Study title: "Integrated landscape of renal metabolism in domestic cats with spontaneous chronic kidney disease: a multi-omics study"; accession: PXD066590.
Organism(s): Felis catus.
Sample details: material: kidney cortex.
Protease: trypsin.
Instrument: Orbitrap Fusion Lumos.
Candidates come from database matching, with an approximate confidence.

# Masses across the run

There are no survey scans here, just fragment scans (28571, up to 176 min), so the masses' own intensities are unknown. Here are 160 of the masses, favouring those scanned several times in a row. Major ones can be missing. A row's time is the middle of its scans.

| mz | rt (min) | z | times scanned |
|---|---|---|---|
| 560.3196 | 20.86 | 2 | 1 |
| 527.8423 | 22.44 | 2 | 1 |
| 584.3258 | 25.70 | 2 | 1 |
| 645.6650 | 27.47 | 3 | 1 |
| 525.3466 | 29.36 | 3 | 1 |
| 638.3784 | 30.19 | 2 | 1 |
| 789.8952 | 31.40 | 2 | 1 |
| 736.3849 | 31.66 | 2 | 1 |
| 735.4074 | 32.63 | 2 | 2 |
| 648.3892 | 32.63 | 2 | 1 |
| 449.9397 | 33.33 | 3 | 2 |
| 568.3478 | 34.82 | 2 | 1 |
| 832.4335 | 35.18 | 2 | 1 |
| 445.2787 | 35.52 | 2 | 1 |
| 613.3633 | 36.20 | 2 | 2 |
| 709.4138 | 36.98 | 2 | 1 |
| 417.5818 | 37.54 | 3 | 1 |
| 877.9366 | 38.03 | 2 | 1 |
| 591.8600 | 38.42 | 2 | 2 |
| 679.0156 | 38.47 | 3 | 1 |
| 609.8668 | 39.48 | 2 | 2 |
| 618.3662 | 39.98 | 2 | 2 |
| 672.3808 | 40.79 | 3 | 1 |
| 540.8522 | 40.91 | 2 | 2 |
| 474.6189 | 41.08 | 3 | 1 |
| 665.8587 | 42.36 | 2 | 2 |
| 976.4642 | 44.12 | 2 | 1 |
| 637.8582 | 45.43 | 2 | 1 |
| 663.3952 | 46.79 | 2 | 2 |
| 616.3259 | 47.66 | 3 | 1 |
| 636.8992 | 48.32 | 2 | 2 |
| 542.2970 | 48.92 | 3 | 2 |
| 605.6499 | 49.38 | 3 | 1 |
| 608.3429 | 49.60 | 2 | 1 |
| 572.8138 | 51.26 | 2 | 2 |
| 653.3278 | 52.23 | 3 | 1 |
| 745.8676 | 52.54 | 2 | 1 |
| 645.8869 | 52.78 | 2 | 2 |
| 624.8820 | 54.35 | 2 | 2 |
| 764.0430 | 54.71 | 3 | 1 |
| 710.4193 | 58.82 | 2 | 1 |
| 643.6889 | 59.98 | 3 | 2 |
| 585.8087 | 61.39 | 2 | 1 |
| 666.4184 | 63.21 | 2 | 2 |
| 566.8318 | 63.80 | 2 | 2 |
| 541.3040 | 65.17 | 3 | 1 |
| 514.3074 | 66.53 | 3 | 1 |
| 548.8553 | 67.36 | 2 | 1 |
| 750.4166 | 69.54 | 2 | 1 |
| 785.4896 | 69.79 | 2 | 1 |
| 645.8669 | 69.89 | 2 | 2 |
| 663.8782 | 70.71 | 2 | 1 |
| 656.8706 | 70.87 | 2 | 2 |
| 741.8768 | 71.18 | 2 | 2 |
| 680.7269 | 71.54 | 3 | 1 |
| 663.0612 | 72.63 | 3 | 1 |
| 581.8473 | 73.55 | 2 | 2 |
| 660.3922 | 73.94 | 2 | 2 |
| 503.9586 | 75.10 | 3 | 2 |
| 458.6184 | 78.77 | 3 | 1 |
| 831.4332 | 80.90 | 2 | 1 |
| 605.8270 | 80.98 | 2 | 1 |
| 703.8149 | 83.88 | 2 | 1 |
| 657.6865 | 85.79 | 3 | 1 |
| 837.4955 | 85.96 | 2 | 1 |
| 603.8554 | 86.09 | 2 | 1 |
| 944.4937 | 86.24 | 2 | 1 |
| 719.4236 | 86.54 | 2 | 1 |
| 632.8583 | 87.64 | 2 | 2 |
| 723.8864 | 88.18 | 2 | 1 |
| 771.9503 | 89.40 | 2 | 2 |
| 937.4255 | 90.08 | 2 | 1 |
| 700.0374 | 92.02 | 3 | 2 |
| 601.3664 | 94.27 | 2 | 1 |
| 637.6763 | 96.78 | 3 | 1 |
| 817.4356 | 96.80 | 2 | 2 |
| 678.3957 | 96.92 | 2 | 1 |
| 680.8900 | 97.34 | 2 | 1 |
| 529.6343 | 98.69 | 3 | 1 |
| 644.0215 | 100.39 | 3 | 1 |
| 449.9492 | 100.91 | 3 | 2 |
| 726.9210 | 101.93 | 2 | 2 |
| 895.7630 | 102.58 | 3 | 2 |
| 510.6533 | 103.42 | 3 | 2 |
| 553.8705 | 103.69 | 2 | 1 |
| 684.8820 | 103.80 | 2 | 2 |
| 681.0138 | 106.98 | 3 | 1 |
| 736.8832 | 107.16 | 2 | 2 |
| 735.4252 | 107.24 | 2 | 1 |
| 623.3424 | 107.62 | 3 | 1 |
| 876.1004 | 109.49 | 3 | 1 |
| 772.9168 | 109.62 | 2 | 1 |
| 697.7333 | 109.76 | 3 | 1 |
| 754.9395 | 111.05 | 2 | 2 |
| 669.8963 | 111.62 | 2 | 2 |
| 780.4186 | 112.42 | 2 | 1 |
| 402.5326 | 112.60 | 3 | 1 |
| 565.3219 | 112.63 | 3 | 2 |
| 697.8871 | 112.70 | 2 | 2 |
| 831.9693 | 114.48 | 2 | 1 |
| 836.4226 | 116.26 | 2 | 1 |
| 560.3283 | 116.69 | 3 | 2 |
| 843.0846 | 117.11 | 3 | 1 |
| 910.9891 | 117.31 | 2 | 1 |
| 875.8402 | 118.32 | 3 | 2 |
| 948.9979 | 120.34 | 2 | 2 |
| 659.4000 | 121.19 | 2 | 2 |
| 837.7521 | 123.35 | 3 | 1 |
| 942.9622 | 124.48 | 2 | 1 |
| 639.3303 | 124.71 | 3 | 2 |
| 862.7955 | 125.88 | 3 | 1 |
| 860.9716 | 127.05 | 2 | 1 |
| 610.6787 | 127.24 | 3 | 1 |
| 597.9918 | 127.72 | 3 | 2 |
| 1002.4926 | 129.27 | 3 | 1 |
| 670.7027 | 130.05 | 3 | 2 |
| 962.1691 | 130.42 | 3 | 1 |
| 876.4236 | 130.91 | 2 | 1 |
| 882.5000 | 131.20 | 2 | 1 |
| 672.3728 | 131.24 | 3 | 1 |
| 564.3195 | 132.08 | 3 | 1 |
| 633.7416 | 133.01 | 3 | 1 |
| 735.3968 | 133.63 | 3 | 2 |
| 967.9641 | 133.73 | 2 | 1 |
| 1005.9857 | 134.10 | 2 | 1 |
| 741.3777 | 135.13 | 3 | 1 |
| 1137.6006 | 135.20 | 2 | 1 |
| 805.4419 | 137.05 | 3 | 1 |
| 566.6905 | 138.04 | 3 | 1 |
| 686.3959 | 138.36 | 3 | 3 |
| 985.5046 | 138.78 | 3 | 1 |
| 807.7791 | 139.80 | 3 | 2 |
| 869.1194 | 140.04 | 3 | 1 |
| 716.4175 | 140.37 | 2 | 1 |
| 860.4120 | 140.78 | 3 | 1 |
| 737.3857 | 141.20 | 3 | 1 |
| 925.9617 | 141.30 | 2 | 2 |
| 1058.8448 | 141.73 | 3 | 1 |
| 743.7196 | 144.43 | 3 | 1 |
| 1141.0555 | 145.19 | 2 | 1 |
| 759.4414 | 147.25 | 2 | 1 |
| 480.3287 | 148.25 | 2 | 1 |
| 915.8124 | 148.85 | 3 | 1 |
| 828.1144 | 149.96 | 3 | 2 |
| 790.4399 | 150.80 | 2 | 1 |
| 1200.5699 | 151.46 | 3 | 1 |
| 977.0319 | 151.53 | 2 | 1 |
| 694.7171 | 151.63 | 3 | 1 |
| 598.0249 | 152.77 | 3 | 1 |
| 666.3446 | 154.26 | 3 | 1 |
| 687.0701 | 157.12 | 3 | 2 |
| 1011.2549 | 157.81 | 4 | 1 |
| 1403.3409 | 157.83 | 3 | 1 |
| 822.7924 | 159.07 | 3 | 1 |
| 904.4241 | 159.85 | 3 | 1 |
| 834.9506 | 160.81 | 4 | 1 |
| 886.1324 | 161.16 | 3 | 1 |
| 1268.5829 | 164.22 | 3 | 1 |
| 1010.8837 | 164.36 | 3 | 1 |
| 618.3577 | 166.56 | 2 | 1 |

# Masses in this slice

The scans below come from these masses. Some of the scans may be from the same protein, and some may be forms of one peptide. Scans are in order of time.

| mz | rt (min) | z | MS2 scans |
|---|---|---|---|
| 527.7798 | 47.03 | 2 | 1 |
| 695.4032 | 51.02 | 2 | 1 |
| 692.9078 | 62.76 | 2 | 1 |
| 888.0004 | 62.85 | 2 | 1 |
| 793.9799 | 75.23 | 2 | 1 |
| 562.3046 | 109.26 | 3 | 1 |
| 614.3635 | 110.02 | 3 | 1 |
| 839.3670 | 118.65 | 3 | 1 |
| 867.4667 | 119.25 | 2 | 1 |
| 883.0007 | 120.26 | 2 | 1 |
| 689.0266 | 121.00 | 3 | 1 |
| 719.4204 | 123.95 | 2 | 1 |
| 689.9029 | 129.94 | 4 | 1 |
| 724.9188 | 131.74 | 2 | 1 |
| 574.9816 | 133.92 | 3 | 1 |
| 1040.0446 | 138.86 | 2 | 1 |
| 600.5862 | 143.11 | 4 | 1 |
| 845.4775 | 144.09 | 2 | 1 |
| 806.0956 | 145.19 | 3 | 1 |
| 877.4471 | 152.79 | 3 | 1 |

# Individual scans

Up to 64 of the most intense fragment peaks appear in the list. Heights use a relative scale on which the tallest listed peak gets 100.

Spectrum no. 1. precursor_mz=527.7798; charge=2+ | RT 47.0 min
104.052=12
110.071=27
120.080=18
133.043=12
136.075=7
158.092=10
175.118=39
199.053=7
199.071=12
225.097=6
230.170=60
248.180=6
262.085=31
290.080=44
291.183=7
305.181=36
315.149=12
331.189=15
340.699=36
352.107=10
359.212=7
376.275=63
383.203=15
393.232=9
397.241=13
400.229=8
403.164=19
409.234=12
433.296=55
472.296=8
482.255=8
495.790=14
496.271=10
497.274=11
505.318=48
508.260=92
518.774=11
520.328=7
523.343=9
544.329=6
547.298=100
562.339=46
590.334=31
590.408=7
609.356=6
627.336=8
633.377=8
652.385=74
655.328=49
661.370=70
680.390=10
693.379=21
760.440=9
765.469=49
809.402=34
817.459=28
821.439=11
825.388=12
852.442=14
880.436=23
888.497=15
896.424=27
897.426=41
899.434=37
Sequence: [+229.1629]-YDFPGAR 95%
From: NmrA-like family domain-containing protein 1 (A0ABI7WGY7)
Annotation:
120.080: imm(F)
136.075: imm(Y)
158.092: y1-NH3
175.118: y1
230.170: tag ion
383.203: y4-NH3
393.232: b1
400.229: y4
508.260: b2
518.774: precursor-H2O++
547.298: y5
627.336: a3
655.328: b3
809.402: b5
852.442: a6
880.436: b6

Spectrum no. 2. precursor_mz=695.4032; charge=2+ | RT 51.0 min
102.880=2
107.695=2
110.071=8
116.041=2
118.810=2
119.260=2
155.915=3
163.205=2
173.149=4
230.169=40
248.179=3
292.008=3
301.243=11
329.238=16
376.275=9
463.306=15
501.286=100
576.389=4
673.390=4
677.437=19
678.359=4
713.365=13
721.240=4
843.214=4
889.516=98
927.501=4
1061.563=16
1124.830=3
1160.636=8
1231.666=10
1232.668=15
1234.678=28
Sequence: [+229.1629]-VGDPDTLSK[+229.1629] 99%
From: EF-hand domain-containing protein (S100A12, A0ABI7X1Z7)
Annotation:
230.169: tag ion
301.243: a1
329.238: b1
376.275: y1
463.306: y2
501.286: b3
576.389: y3
677.437: y4
713.365: b5
889.516: y6
927.501: b7
1061.563: y8

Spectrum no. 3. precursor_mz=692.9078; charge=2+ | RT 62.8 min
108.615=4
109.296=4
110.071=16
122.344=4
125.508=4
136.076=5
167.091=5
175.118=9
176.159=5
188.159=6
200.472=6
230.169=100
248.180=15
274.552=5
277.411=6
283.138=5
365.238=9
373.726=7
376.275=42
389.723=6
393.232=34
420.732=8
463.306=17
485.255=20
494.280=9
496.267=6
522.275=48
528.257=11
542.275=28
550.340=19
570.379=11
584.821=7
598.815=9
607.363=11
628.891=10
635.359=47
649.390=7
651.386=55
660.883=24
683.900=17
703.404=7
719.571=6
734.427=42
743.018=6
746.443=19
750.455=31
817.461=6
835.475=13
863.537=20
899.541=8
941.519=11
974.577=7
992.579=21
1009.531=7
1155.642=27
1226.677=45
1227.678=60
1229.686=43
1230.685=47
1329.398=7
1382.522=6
Sequence: [+229.1629]-YELVTSSK[+229.1629] 99%
From: Cytochrome P450 family 20 subfamily A member 1 (CYP20A1, A0ABI7ZVH4)
Annotation:
136.076: imm(Y)
230.169: tag ion
365.238: a1
376.275: y1
393.232: b1
463.306: y2
494.280: a2
522.275: b2
550.340: y3
607.363: a3
635.359: b3
651.386: y4
683.900: precursor-H2O++
734.427: b4
750.455: y5
817.461: b5-H2O
835.475: b5
863.537: y6
974.577: y7-H2O
992.579: y7
1009.531: b7

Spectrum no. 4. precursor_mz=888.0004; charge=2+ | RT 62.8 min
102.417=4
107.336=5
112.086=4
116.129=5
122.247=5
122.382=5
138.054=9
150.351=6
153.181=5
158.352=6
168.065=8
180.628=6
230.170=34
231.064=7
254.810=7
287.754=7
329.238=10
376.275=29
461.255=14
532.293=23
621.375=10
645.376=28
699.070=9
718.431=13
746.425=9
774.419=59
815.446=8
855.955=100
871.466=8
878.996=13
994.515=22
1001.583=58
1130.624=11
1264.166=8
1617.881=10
Sequence: [+229.1629]-SGSALEPSVENVK[+229.1629] 99%
From: protein-serine/threonine phosphatase (PPM1B, A0ABI7XXW5)
Annotation:
230.170: tag ion
376.275: y1
461.255: b3
532.293: b4
645.376: b5
718.431: y4
746.425: a6
774.419: b6
871.466: b7
878.996: precursor-H2O++
1001.583: y7
1130.624: y8

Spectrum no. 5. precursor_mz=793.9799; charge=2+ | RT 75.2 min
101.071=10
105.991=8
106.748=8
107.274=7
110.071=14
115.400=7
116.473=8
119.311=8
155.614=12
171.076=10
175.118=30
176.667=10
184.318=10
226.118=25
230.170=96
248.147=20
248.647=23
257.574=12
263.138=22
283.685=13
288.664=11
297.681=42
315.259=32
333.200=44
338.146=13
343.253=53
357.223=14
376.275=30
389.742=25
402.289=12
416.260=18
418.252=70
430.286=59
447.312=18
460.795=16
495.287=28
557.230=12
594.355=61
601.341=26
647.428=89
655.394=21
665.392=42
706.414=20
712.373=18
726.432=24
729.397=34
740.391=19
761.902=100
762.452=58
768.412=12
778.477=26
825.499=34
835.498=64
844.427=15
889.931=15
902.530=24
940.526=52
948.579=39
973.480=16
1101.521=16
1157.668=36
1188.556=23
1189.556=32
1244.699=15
Sequence: unassigned

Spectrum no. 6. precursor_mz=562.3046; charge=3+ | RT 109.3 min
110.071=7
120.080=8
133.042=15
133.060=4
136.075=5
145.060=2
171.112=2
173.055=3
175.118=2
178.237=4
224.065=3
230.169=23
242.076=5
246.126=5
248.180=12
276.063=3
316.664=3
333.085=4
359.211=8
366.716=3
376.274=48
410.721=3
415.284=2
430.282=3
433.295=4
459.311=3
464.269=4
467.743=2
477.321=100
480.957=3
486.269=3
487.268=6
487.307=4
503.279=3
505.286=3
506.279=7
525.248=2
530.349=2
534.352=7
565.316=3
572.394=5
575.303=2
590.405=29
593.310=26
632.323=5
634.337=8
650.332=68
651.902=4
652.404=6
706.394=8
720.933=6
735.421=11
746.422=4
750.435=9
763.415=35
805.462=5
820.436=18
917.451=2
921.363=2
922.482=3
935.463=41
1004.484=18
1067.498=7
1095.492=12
Sequence: [+229.1629]-EFSGLGDC[+57.0215]LTK[+229.1629] 99%
From: a variant or close relative of ADP/ATP translocase (SLC25A4, A0ABI7VVB8)
Annotation:
120.080: imm(F)
133.042: imm(C(cam))
145.060: internal SG
171.112: internal GL
173.055: internal GD
230.169: tag ion
276.063: internal DC[+57.0215]
333.085: internal GDC[+57.0215]
359.211: b1
366.716: y4-H2O++
376.274: y1
459.311: y2-H2O
477.321: y2
506.279: b2
565.316: a3
572.394: y3-H2O
575.303: b3-H2O
590.405: y3
593.310: b3
632.323: b4-H2O
650.332: b4
735.421: a5
750.435: y4
763.415: b5
820.436: b6
917.451: b7-H2O
922.482: y6
935.463: b7
1067.498: a8
1095.492: b8

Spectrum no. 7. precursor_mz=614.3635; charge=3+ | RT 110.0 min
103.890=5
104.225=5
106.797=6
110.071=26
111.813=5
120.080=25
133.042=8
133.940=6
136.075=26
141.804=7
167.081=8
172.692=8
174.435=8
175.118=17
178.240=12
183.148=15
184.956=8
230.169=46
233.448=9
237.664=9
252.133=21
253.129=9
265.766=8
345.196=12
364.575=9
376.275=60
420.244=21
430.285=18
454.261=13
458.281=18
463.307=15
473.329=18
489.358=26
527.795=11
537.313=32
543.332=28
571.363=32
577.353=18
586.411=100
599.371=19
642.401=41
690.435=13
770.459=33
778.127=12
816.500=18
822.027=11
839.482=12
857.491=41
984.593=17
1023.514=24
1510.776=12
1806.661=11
Sequence: [+229.1629]-DILAQSPATEPLK[+229.1629] 99%
From: Laminin subunit beta 1 (LAMB1, A0ABI7X5Y1)
Annotation:
230.169: tag ion
345.196: b1
376.275: y1
430.285: a2
458.281: b2
489.358: y2
571.363: b3
586.411: y3
642.401: b4
770.459: b5
816.500: y5
839.482: b6-H2O
857.491: b6
984.593: y7

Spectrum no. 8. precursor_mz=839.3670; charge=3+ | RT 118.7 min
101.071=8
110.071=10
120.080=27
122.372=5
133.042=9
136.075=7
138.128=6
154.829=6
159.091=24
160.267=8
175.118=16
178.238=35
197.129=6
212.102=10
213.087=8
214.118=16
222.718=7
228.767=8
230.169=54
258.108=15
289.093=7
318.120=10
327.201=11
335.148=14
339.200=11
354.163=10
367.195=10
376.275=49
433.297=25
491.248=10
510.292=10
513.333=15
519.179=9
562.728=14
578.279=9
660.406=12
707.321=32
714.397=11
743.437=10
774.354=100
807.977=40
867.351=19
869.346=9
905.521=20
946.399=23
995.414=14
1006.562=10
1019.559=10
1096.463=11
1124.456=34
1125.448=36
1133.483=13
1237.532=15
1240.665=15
Sequence: [+229.1629]-TC[+57.0215]SEC[+57.0215]QELFWGDPNVEC[+57.0215]R 99%
From: Laminin subunit beta 1 (LAMB1, A0ABI7X5Y1)
Annotation:
101.071: imm(Q)
120.080: imm(F)
133.042: imm(C(cam))
159.091: imm(W)
175.118: y1
230.169: tag ion
318.120: y2-NH3
335.148: y2
491.248: b2
578.279: b3
707.321: b4
774.354: y6
867.351: b5
946.399: y8
995.414: b6
1096.463: a7
1124.456: b7
1237.532: b8

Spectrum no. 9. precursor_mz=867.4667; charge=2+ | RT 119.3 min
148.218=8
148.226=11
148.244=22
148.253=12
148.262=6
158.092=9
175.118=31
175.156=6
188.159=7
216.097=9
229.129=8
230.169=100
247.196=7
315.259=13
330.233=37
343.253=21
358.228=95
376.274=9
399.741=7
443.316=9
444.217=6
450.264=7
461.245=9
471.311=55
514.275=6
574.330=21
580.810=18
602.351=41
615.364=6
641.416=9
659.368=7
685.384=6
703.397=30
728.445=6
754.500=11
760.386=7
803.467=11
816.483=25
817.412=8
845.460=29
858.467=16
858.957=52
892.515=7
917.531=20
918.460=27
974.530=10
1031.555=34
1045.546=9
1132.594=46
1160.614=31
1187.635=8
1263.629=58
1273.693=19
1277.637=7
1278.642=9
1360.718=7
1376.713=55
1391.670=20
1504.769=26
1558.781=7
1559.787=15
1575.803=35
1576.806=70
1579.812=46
Sequence: [+229.1629]-QLMTLTNELSQAR 90% or [+229.1629]-IC[+57.0215]QELTAAAQPFR 5%
More than one sequence is compatible with the scan.
From: FERM domain-containing protein (EZR, A0ABI7YBG6)
Annotation for the first candidate:
158.092: y1-NH3
175.118: y1
216.097: internal TN
229.129: y2-NH3
230.169: tag ion
330.233: a1
358.228: b1
443.316: a2
444.217: y4-NH3
461.245: y4
471.311: b2
574.330: y5
602.351: b3
685.384: b4-H2O
703.397: b4
816.483: b5
817.412: y7
858.467: precursor-H2O++
858.957: precursor-NH3++
917.531: b6
918.460: y8
1132.594: y10
1160.614: b8
1263.629: y11
1273.693: b9
1360.718: b10
1376.713: y12

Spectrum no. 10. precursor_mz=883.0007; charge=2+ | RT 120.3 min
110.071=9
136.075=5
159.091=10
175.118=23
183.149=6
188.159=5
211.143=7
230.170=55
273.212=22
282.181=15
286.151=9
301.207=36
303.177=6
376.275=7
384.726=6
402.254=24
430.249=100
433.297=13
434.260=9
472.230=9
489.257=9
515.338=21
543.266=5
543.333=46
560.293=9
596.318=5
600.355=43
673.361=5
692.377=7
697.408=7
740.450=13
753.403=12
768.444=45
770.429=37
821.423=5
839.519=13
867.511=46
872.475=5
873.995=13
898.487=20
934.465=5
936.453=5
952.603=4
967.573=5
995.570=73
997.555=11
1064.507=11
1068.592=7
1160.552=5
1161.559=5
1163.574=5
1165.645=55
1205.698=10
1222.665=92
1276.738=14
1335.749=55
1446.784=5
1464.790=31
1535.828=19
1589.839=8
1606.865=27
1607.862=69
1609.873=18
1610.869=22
Sequence: [+229.1629]-AELGPAVQPLAWQR 99%
From: Complement factor D (MPP2, A0ABI8A748)
Annotation:
159.091: imm(W)
175.118: y1
183.149: internal PL-CO
211.143: internal PL
230.170: tag ion
273.212: a1
282.181: internal PLA
286.151: y2-NH3
301.207: b1
303.177: y2
402.254: a2
430.249: b2
472.230: y3-NH3
489.257: y3
515.338: a3
543.266: y4-NH3
543.333: b3
560.293: y4
596.318: internal PLAWQ
600.355: b4
697.408: b5
740.450: a6
753.403: y6-NH3
768.444: b6
770.429: y6
839.519: a7
867.511: b7
873.995: precursor-H2O++
898.487: y7
967.573: a8
995.570: b8
997.555: y8
1068.592: y9
1165.645: y10
1205.698: b10
1222.665: y11
1276.738: b11
1335.749: y12
1446.784: y13-H2O
1464.790: y13

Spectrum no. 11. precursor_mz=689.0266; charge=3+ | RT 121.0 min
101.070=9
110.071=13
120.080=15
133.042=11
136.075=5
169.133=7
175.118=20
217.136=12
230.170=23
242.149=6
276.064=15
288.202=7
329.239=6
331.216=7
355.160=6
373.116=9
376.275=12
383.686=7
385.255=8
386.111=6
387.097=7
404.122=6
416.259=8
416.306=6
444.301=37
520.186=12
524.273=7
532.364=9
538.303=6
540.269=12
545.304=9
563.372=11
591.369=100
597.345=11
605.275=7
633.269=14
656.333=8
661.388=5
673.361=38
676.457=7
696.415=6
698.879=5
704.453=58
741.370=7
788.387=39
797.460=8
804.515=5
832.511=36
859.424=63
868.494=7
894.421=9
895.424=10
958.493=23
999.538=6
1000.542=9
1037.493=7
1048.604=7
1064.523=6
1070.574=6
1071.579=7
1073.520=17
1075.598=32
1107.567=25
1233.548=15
Sequence: [+229.1629]-TLFIQC[+57.0215]DVADQEQLR 99%
From: 15-hydroxyprostaglandin dehydrogenase [NAD(+)] (HIBADH, A0ABI7WT88)
Annotation:
101.070: imm(Q)
120.080: imm(F)
133.042: imm(C(cam))
175.118: y1
230.170: tag ion
242.149: internal IQ
276.064: internal C[+57.0215]D
288.202: y2
331.216: b1
404.122: internal QC[+57.0215]D
416.259: y3
416.306: a2
444.301: b2
545.304: y4
563.372: a3
591.369: b3
656.333: y5-NH3
673.361: y5
676.457: a4
704.453: b4
788.387: y6
804.515: a5
832.511: b5
859.424: y7
958.493: y8
1073.520: y9
1107.567: b7
1233.548: y10
Likely also present: [+229.1629]-YM[+15.9949]PEQVAMATVTALHR, 3+, precursor 688.36. Ions: b2 540.269, y5 597.345, y6 696.415, y7 797.460, y8 868.494, b5 894.421, y9 999.538, b7 1064.523, y10 1070.574

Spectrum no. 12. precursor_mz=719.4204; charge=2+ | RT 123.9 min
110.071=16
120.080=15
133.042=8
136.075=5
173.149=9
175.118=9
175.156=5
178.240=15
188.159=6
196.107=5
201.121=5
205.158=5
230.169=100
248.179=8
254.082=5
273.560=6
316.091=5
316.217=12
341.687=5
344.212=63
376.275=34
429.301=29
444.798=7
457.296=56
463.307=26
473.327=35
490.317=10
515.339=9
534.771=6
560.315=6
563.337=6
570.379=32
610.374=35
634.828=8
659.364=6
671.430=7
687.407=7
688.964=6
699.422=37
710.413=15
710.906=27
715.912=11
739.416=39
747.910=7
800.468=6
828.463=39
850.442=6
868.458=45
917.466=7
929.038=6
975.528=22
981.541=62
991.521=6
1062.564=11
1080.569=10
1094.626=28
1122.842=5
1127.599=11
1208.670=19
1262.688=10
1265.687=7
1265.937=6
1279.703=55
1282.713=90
Sequence: [+229.1629]-NILEEFSK[+229.1629] 99%
From: RRM domain-containing protein (HNRNPR, A0ABI8A0B9)
Annotation:
120.080: imm(F)
230.169: tag ion
316.217: a1
344.212: b1
376.275: y1
429.301: a2
457.296: b2
463.307: y2
570.379: b3
610.374: y3
671.430: a4
699.422: b4
710.413: precursor-H2O++
710.906: precursor-NH3++
739.416: y4
800.468: a5
828.463: b5
850.442: y5-H2O
868.458: y5
975.528: b6
981.541: y6
1062.564: b7
1094.626: y7

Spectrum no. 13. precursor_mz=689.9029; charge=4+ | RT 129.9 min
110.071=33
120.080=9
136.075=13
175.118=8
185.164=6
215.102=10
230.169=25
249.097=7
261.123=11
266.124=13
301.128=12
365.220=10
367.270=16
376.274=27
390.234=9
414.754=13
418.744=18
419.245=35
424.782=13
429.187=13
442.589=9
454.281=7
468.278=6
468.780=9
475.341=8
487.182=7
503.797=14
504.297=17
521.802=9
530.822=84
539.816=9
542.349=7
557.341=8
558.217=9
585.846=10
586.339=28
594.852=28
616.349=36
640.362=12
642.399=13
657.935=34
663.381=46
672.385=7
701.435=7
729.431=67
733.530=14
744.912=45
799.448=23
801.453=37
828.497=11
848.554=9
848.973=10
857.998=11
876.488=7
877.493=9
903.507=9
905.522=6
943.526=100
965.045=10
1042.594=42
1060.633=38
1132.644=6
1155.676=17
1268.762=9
Sequence: [+229.1629]-VTEGLVDVILYHQPDDK[+229.1629]K[+229.1629] 99%
From: RRM domain-containing protein (HNRNPR, A0ABI8A0B9)
Annotation:
110.071: imm(H)
136.075: imm(Y)
215.102: internal VD
230.169: tag ion
266.124: internal HQ
301.128: internal YH
367.270: y2++
376.274: y1
424.782: y3++
429.187: internal YHQ
442.589: y7+++
530.822: y5++
585.846: y6-H2O++
586.339: y6-NH3++
594.852: y6++
616.349: b4
663.381: y7++
701.435: a5
729.431: b5
733.530: y2
744.912: y8++
801.453: y9++
828.497: b6
848.554: y3
848.973: b13++
857.998: y10++
943.526: b7
965.045: y12++
1042.594: b8
1060.633: y5
1155.676: b9
1268.762: b10

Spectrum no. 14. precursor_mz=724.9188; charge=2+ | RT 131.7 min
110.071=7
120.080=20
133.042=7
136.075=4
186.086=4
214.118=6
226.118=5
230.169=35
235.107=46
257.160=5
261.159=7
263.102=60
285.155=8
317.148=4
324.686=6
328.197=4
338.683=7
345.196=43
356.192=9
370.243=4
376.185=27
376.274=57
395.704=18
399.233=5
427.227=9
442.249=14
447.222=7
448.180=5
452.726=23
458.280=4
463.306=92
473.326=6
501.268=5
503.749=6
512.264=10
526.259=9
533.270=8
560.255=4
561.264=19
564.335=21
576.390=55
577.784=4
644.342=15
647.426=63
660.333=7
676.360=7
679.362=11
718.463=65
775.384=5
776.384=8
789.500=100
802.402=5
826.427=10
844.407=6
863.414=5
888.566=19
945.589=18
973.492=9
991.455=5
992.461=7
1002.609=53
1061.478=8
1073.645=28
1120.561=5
Sequence: DFLAGGVAAAISK[+229.1629] 99%
From: ADP/ATP translocase (SLC25A4, A0ABI7VVB8)
Annotation:
120.080: imm(F)
186.086: internal AGG
214.118: internal GGV
230.169: tag ion
235.107: a2
261.159: internal FL
263.102: b2
285.155: internal AGGV
376.185: b3
376.274: y1
447.222: b4
463.306: y2
533.270: a6
561.264: b6
576.390: y3
647.426: y4
660.333: b7
718.463: y5
789.500: y6
802.402: b9
888.566: y7
945.589: y8
1002.609: y9
1073.645: y10

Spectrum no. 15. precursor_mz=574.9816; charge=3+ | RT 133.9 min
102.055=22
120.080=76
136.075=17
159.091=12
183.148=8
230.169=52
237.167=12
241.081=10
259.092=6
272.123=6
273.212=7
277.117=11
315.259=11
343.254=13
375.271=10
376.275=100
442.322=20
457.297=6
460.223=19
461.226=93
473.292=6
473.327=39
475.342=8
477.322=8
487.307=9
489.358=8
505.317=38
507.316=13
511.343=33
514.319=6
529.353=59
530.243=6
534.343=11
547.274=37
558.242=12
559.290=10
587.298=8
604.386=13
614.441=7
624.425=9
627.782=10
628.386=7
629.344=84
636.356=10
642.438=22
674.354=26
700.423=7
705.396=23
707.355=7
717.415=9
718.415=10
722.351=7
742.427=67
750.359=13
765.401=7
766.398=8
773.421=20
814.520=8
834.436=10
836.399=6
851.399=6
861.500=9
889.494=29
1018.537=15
Sequence: [+229.1629]-NIGDLFEEAEK[+229.1629] 98%
From: Laminin subunit beta 1 (LAMB1, A0ABI7X5Y1)
Annotation:
102.055: imm(E)
120.080: imm(F)
230.169: tag ion
376.275: y1
457.297: b2
487.307: y2-H2O
505.317: y2
514.319: b3
629.344: b4
705.396: y4
742.427: b5
834.436: y5
861.500: a6
889.494: b6
1018.537: b7

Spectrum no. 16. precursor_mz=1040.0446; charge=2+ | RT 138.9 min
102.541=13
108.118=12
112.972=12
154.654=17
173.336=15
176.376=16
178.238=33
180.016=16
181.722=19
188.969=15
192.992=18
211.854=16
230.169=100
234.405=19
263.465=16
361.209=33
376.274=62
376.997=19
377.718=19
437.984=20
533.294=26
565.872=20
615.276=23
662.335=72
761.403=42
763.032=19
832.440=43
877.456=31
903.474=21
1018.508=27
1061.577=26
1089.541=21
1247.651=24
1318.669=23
Sequence: [+229.1629]-MATEVAADALGEEWK[+229.1629] 99%
From: Small ribosomal subunit protein eS6 (RPS6, A0ABI7YLR6)
Annotation:
230.169: tag ion
361.209: b1
376.274: y1
533.294: b3
662.335: b4
761.403: b5
832.440: b6
877.456: y5
903.474: b7
1018.508: b8
1061.577: y7
1089.541: b9
1247.651: y9
1318.669: y10

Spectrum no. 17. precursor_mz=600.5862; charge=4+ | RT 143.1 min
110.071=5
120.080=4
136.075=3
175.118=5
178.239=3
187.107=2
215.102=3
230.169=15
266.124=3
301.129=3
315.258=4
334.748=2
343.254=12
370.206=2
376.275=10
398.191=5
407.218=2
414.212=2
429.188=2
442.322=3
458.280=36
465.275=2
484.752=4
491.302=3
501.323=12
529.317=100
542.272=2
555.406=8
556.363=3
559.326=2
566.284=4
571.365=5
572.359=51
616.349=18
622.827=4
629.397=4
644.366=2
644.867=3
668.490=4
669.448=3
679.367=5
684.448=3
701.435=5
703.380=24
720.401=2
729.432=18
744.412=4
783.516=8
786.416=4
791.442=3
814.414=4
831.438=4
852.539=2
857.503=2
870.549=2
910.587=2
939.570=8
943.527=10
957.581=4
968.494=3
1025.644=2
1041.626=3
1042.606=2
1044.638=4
Against scan 13, this peptide measures about 357.27 Da lighter. The peaks in common include scan 13's b4, b5, b7 and y1. Shifted by that mass, divided by the ion's charge: that scan's y5 to 703.380 (y4 here), y7++ to 484.752 (y6++ here), y8++ to 566.284 (y7++ here), y9++ to 622.827 (y8++ here), y10++ to 679.367 (y9++ here).
Sequence: [+229.1629]-VTEGLVDVILYHQPDDK[+229.1629] 98%
From: RRM domain-containing protein (HNRNPR, A0ABI8A0B9)
Annotation:
110.071: imm(H)
136.075: imm(Y)
230.169: tag ion
376.275: y1
407.218: y5-H2O++
414.212: internal LYH
429.188: internal YHQ
484.752: y6++
491.302: y2
542.272: internal LYHQ
559.326: b3
566.284: y7++
616.349: b4
622.827: y8++
679.367: y9++
701.435: a5
703.380: y4
729.432: b5
786.416: y11++
814.414: y5-NH3
831.438: y5
943.527: b7
968.494: y6

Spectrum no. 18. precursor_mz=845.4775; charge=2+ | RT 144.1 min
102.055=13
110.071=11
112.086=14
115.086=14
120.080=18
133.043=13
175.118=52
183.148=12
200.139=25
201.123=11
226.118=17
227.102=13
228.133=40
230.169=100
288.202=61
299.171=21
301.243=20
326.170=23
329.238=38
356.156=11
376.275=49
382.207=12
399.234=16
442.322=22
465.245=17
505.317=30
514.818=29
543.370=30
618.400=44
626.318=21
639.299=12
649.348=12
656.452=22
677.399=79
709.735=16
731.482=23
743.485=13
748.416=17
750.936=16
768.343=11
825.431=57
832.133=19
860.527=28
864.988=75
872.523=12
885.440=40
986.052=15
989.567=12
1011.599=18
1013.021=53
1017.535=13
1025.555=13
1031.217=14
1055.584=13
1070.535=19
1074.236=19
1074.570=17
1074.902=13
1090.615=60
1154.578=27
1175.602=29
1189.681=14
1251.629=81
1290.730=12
Sequence: NLATTVTEEILEK[+229.1629] 99%
From: RRM domain-containing protein (HNRNPR, A0ABI8A0B9)
Annotation:
102.055: imm(E)
200.139: a2
228.133: b2
230.169: tag ion
299.171: b3
376.275: y1
382.207: b4-H2O
505.317: y2
618.400: y3
731.482: y4
860.527: y5
989.567: y6
1090.615: y7
1189.681: y8
1290.730: y9

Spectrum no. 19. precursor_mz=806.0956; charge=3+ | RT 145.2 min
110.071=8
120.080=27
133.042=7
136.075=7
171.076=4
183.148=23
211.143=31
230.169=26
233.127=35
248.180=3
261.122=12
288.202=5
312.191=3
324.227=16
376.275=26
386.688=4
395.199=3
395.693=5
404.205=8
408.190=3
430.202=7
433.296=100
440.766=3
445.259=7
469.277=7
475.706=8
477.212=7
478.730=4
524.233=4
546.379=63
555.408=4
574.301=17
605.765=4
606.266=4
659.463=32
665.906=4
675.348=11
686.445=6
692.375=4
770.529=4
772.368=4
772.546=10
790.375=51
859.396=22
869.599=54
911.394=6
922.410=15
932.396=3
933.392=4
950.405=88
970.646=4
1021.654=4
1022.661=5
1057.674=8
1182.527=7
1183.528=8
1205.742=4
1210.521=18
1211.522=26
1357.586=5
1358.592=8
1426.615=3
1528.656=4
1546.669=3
Sequence: [+229.1629]-VLIMHGGLFSEDGVTLDDIR 90%
From: Serine/threonine-protein phosphatase (PPP5C, A0ABI8A694)
Annotation:
110.071: imm(H)
120.080: imm(F)
230.169: tag ion
288.202: y2
440.766: b6++
469.277: b7++
555.408: b3
686.445: b4

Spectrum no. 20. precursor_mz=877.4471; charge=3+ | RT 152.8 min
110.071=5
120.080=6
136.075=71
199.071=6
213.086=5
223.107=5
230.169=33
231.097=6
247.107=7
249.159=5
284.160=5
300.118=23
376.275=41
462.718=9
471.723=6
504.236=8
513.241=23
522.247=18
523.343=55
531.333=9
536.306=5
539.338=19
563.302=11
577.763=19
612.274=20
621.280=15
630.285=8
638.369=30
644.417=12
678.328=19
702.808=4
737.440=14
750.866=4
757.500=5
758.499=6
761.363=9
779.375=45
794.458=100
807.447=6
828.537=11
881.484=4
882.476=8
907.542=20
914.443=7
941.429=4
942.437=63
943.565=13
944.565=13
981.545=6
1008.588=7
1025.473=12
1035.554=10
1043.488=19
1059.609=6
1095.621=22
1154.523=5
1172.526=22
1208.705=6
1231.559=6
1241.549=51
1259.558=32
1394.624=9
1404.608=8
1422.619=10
Sequence: [+229.1629]-FADDTYTESYISTIGVDFK[+229.1629] 99%
From: small monomeric GTPase (RAB1A, A0ABI7ZMN3)
Annotation:
120.080: imm(F)
136.075: imm(Y)
213.086: internal TE-H2O
230.169: tag ion
231.097: internal TE
376.275: y1
523.343: y2
563.302: b3
638.369: y3
678.328: b4
737.440: y4
761.363: b5-H2O
779.375: b5
794.458: y5
907.542: y6
914.443: a6
942.437: b6
1008.588: y7
1025.473: b7-H2O
1043.488: b7
1095.621: y8
1154.523: b8-H2O
1172.526: b8
1208.705: y9
1231.559: a9
1241.549: b9-H2O
1259.558: b9
1394.624: a10
1404.608: b10-H2O
1422.619: b10

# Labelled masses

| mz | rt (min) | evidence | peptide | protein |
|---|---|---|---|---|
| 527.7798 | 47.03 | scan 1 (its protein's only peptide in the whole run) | [+229.1629]-YDFPGAR | NmrA-like family domain-containing protein 1 (A0ABI7WGY7) (rests on one peptide) |
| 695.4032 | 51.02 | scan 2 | [+229.1629]-VGDPDTLSK[+229.1629] | S100A12 |
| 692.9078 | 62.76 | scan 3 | [+229.1629]-YELVTSSK[+229.1629] | CYP20A1 |
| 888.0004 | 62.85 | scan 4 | [+229.1629]-SGSALEPSVENVK[+229.1629] | PPM1B |
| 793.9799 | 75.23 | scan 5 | not assigned | - |
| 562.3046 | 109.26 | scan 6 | [+229.1629]-EFSGLGDC[+57.0215]LTK[+229.1629] | a variant or close relative of SLC25A4 |
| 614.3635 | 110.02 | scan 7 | [+229.1629]-DILAQSPATEPLK[+229.1629] | LAMB1 |
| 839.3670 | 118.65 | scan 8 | [+229.1629]-TC[+57.0215]SEC[+57.0215]QELFWGDPNVEC[+57.0215]R | LAMB1 |
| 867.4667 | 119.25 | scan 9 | [+229.1629]-QLMTLTNELSQAR | EZR |
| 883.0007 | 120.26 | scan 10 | [+229.1629]-AELGPAVQPLAWQR | MPP2 |
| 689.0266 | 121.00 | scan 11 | [+229.1629]-TLFIQC[+57.0215]DVADQEQLR | HIBADH |
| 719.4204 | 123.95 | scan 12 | [+229.1629]-NILEEFSK[+229.1629] | HNRNPR |
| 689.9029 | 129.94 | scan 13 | [+229.1629]-VTEGLVDVILYHQPDDK[+229.1629]K[+229.1629] | HNRNPR |
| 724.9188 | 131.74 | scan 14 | DFLAGGVAAAISK[+229.1629] | SLC25A4 |
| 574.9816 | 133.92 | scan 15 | [+229.1629]-NIGDLFEEAEK[+229.1629] | LAMB1 |
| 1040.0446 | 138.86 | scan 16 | [+229.1629]-MATEVAADALGEEWK[+229.1629] | RPS6 |
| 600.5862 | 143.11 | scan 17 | [+229.1629]-VTEGLVDVILYHQPDDK[+229.1629] | HNRNPR |
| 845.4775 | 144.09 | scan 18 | NLATTVTEEILEK[+229.1629] | HNRNPR |
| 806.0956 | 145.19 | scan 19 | [+229.1629]-VLIMHGGLFSEDGVTLDDIR | PPP5C |
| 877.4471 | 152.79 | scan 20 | [+229.1629]-FADDTYTESYISTIGVDFK[+229.1629] | RAB1A |

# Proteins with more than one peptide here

- Scans 6 and 14: 2 peptides of ADP/ATP translocase (SLC25A4, A0ABI7VVB8) or of its close relatives.
- Scans 7, 8 and 15: 3 peptides of Laminin subunit beta 1 (LAMB1, A0ABI7X5Y1). These scans cover residues 1113-1130 and 1232-1255 of its 1786 residues.
- Scans 12, 13, 17 and 18: 4 peptides of RRM domain-containing protein (HNRNPR, A0ABI8A0B9). These scans cover residues 268-293 and 354-366 of its 640 residues.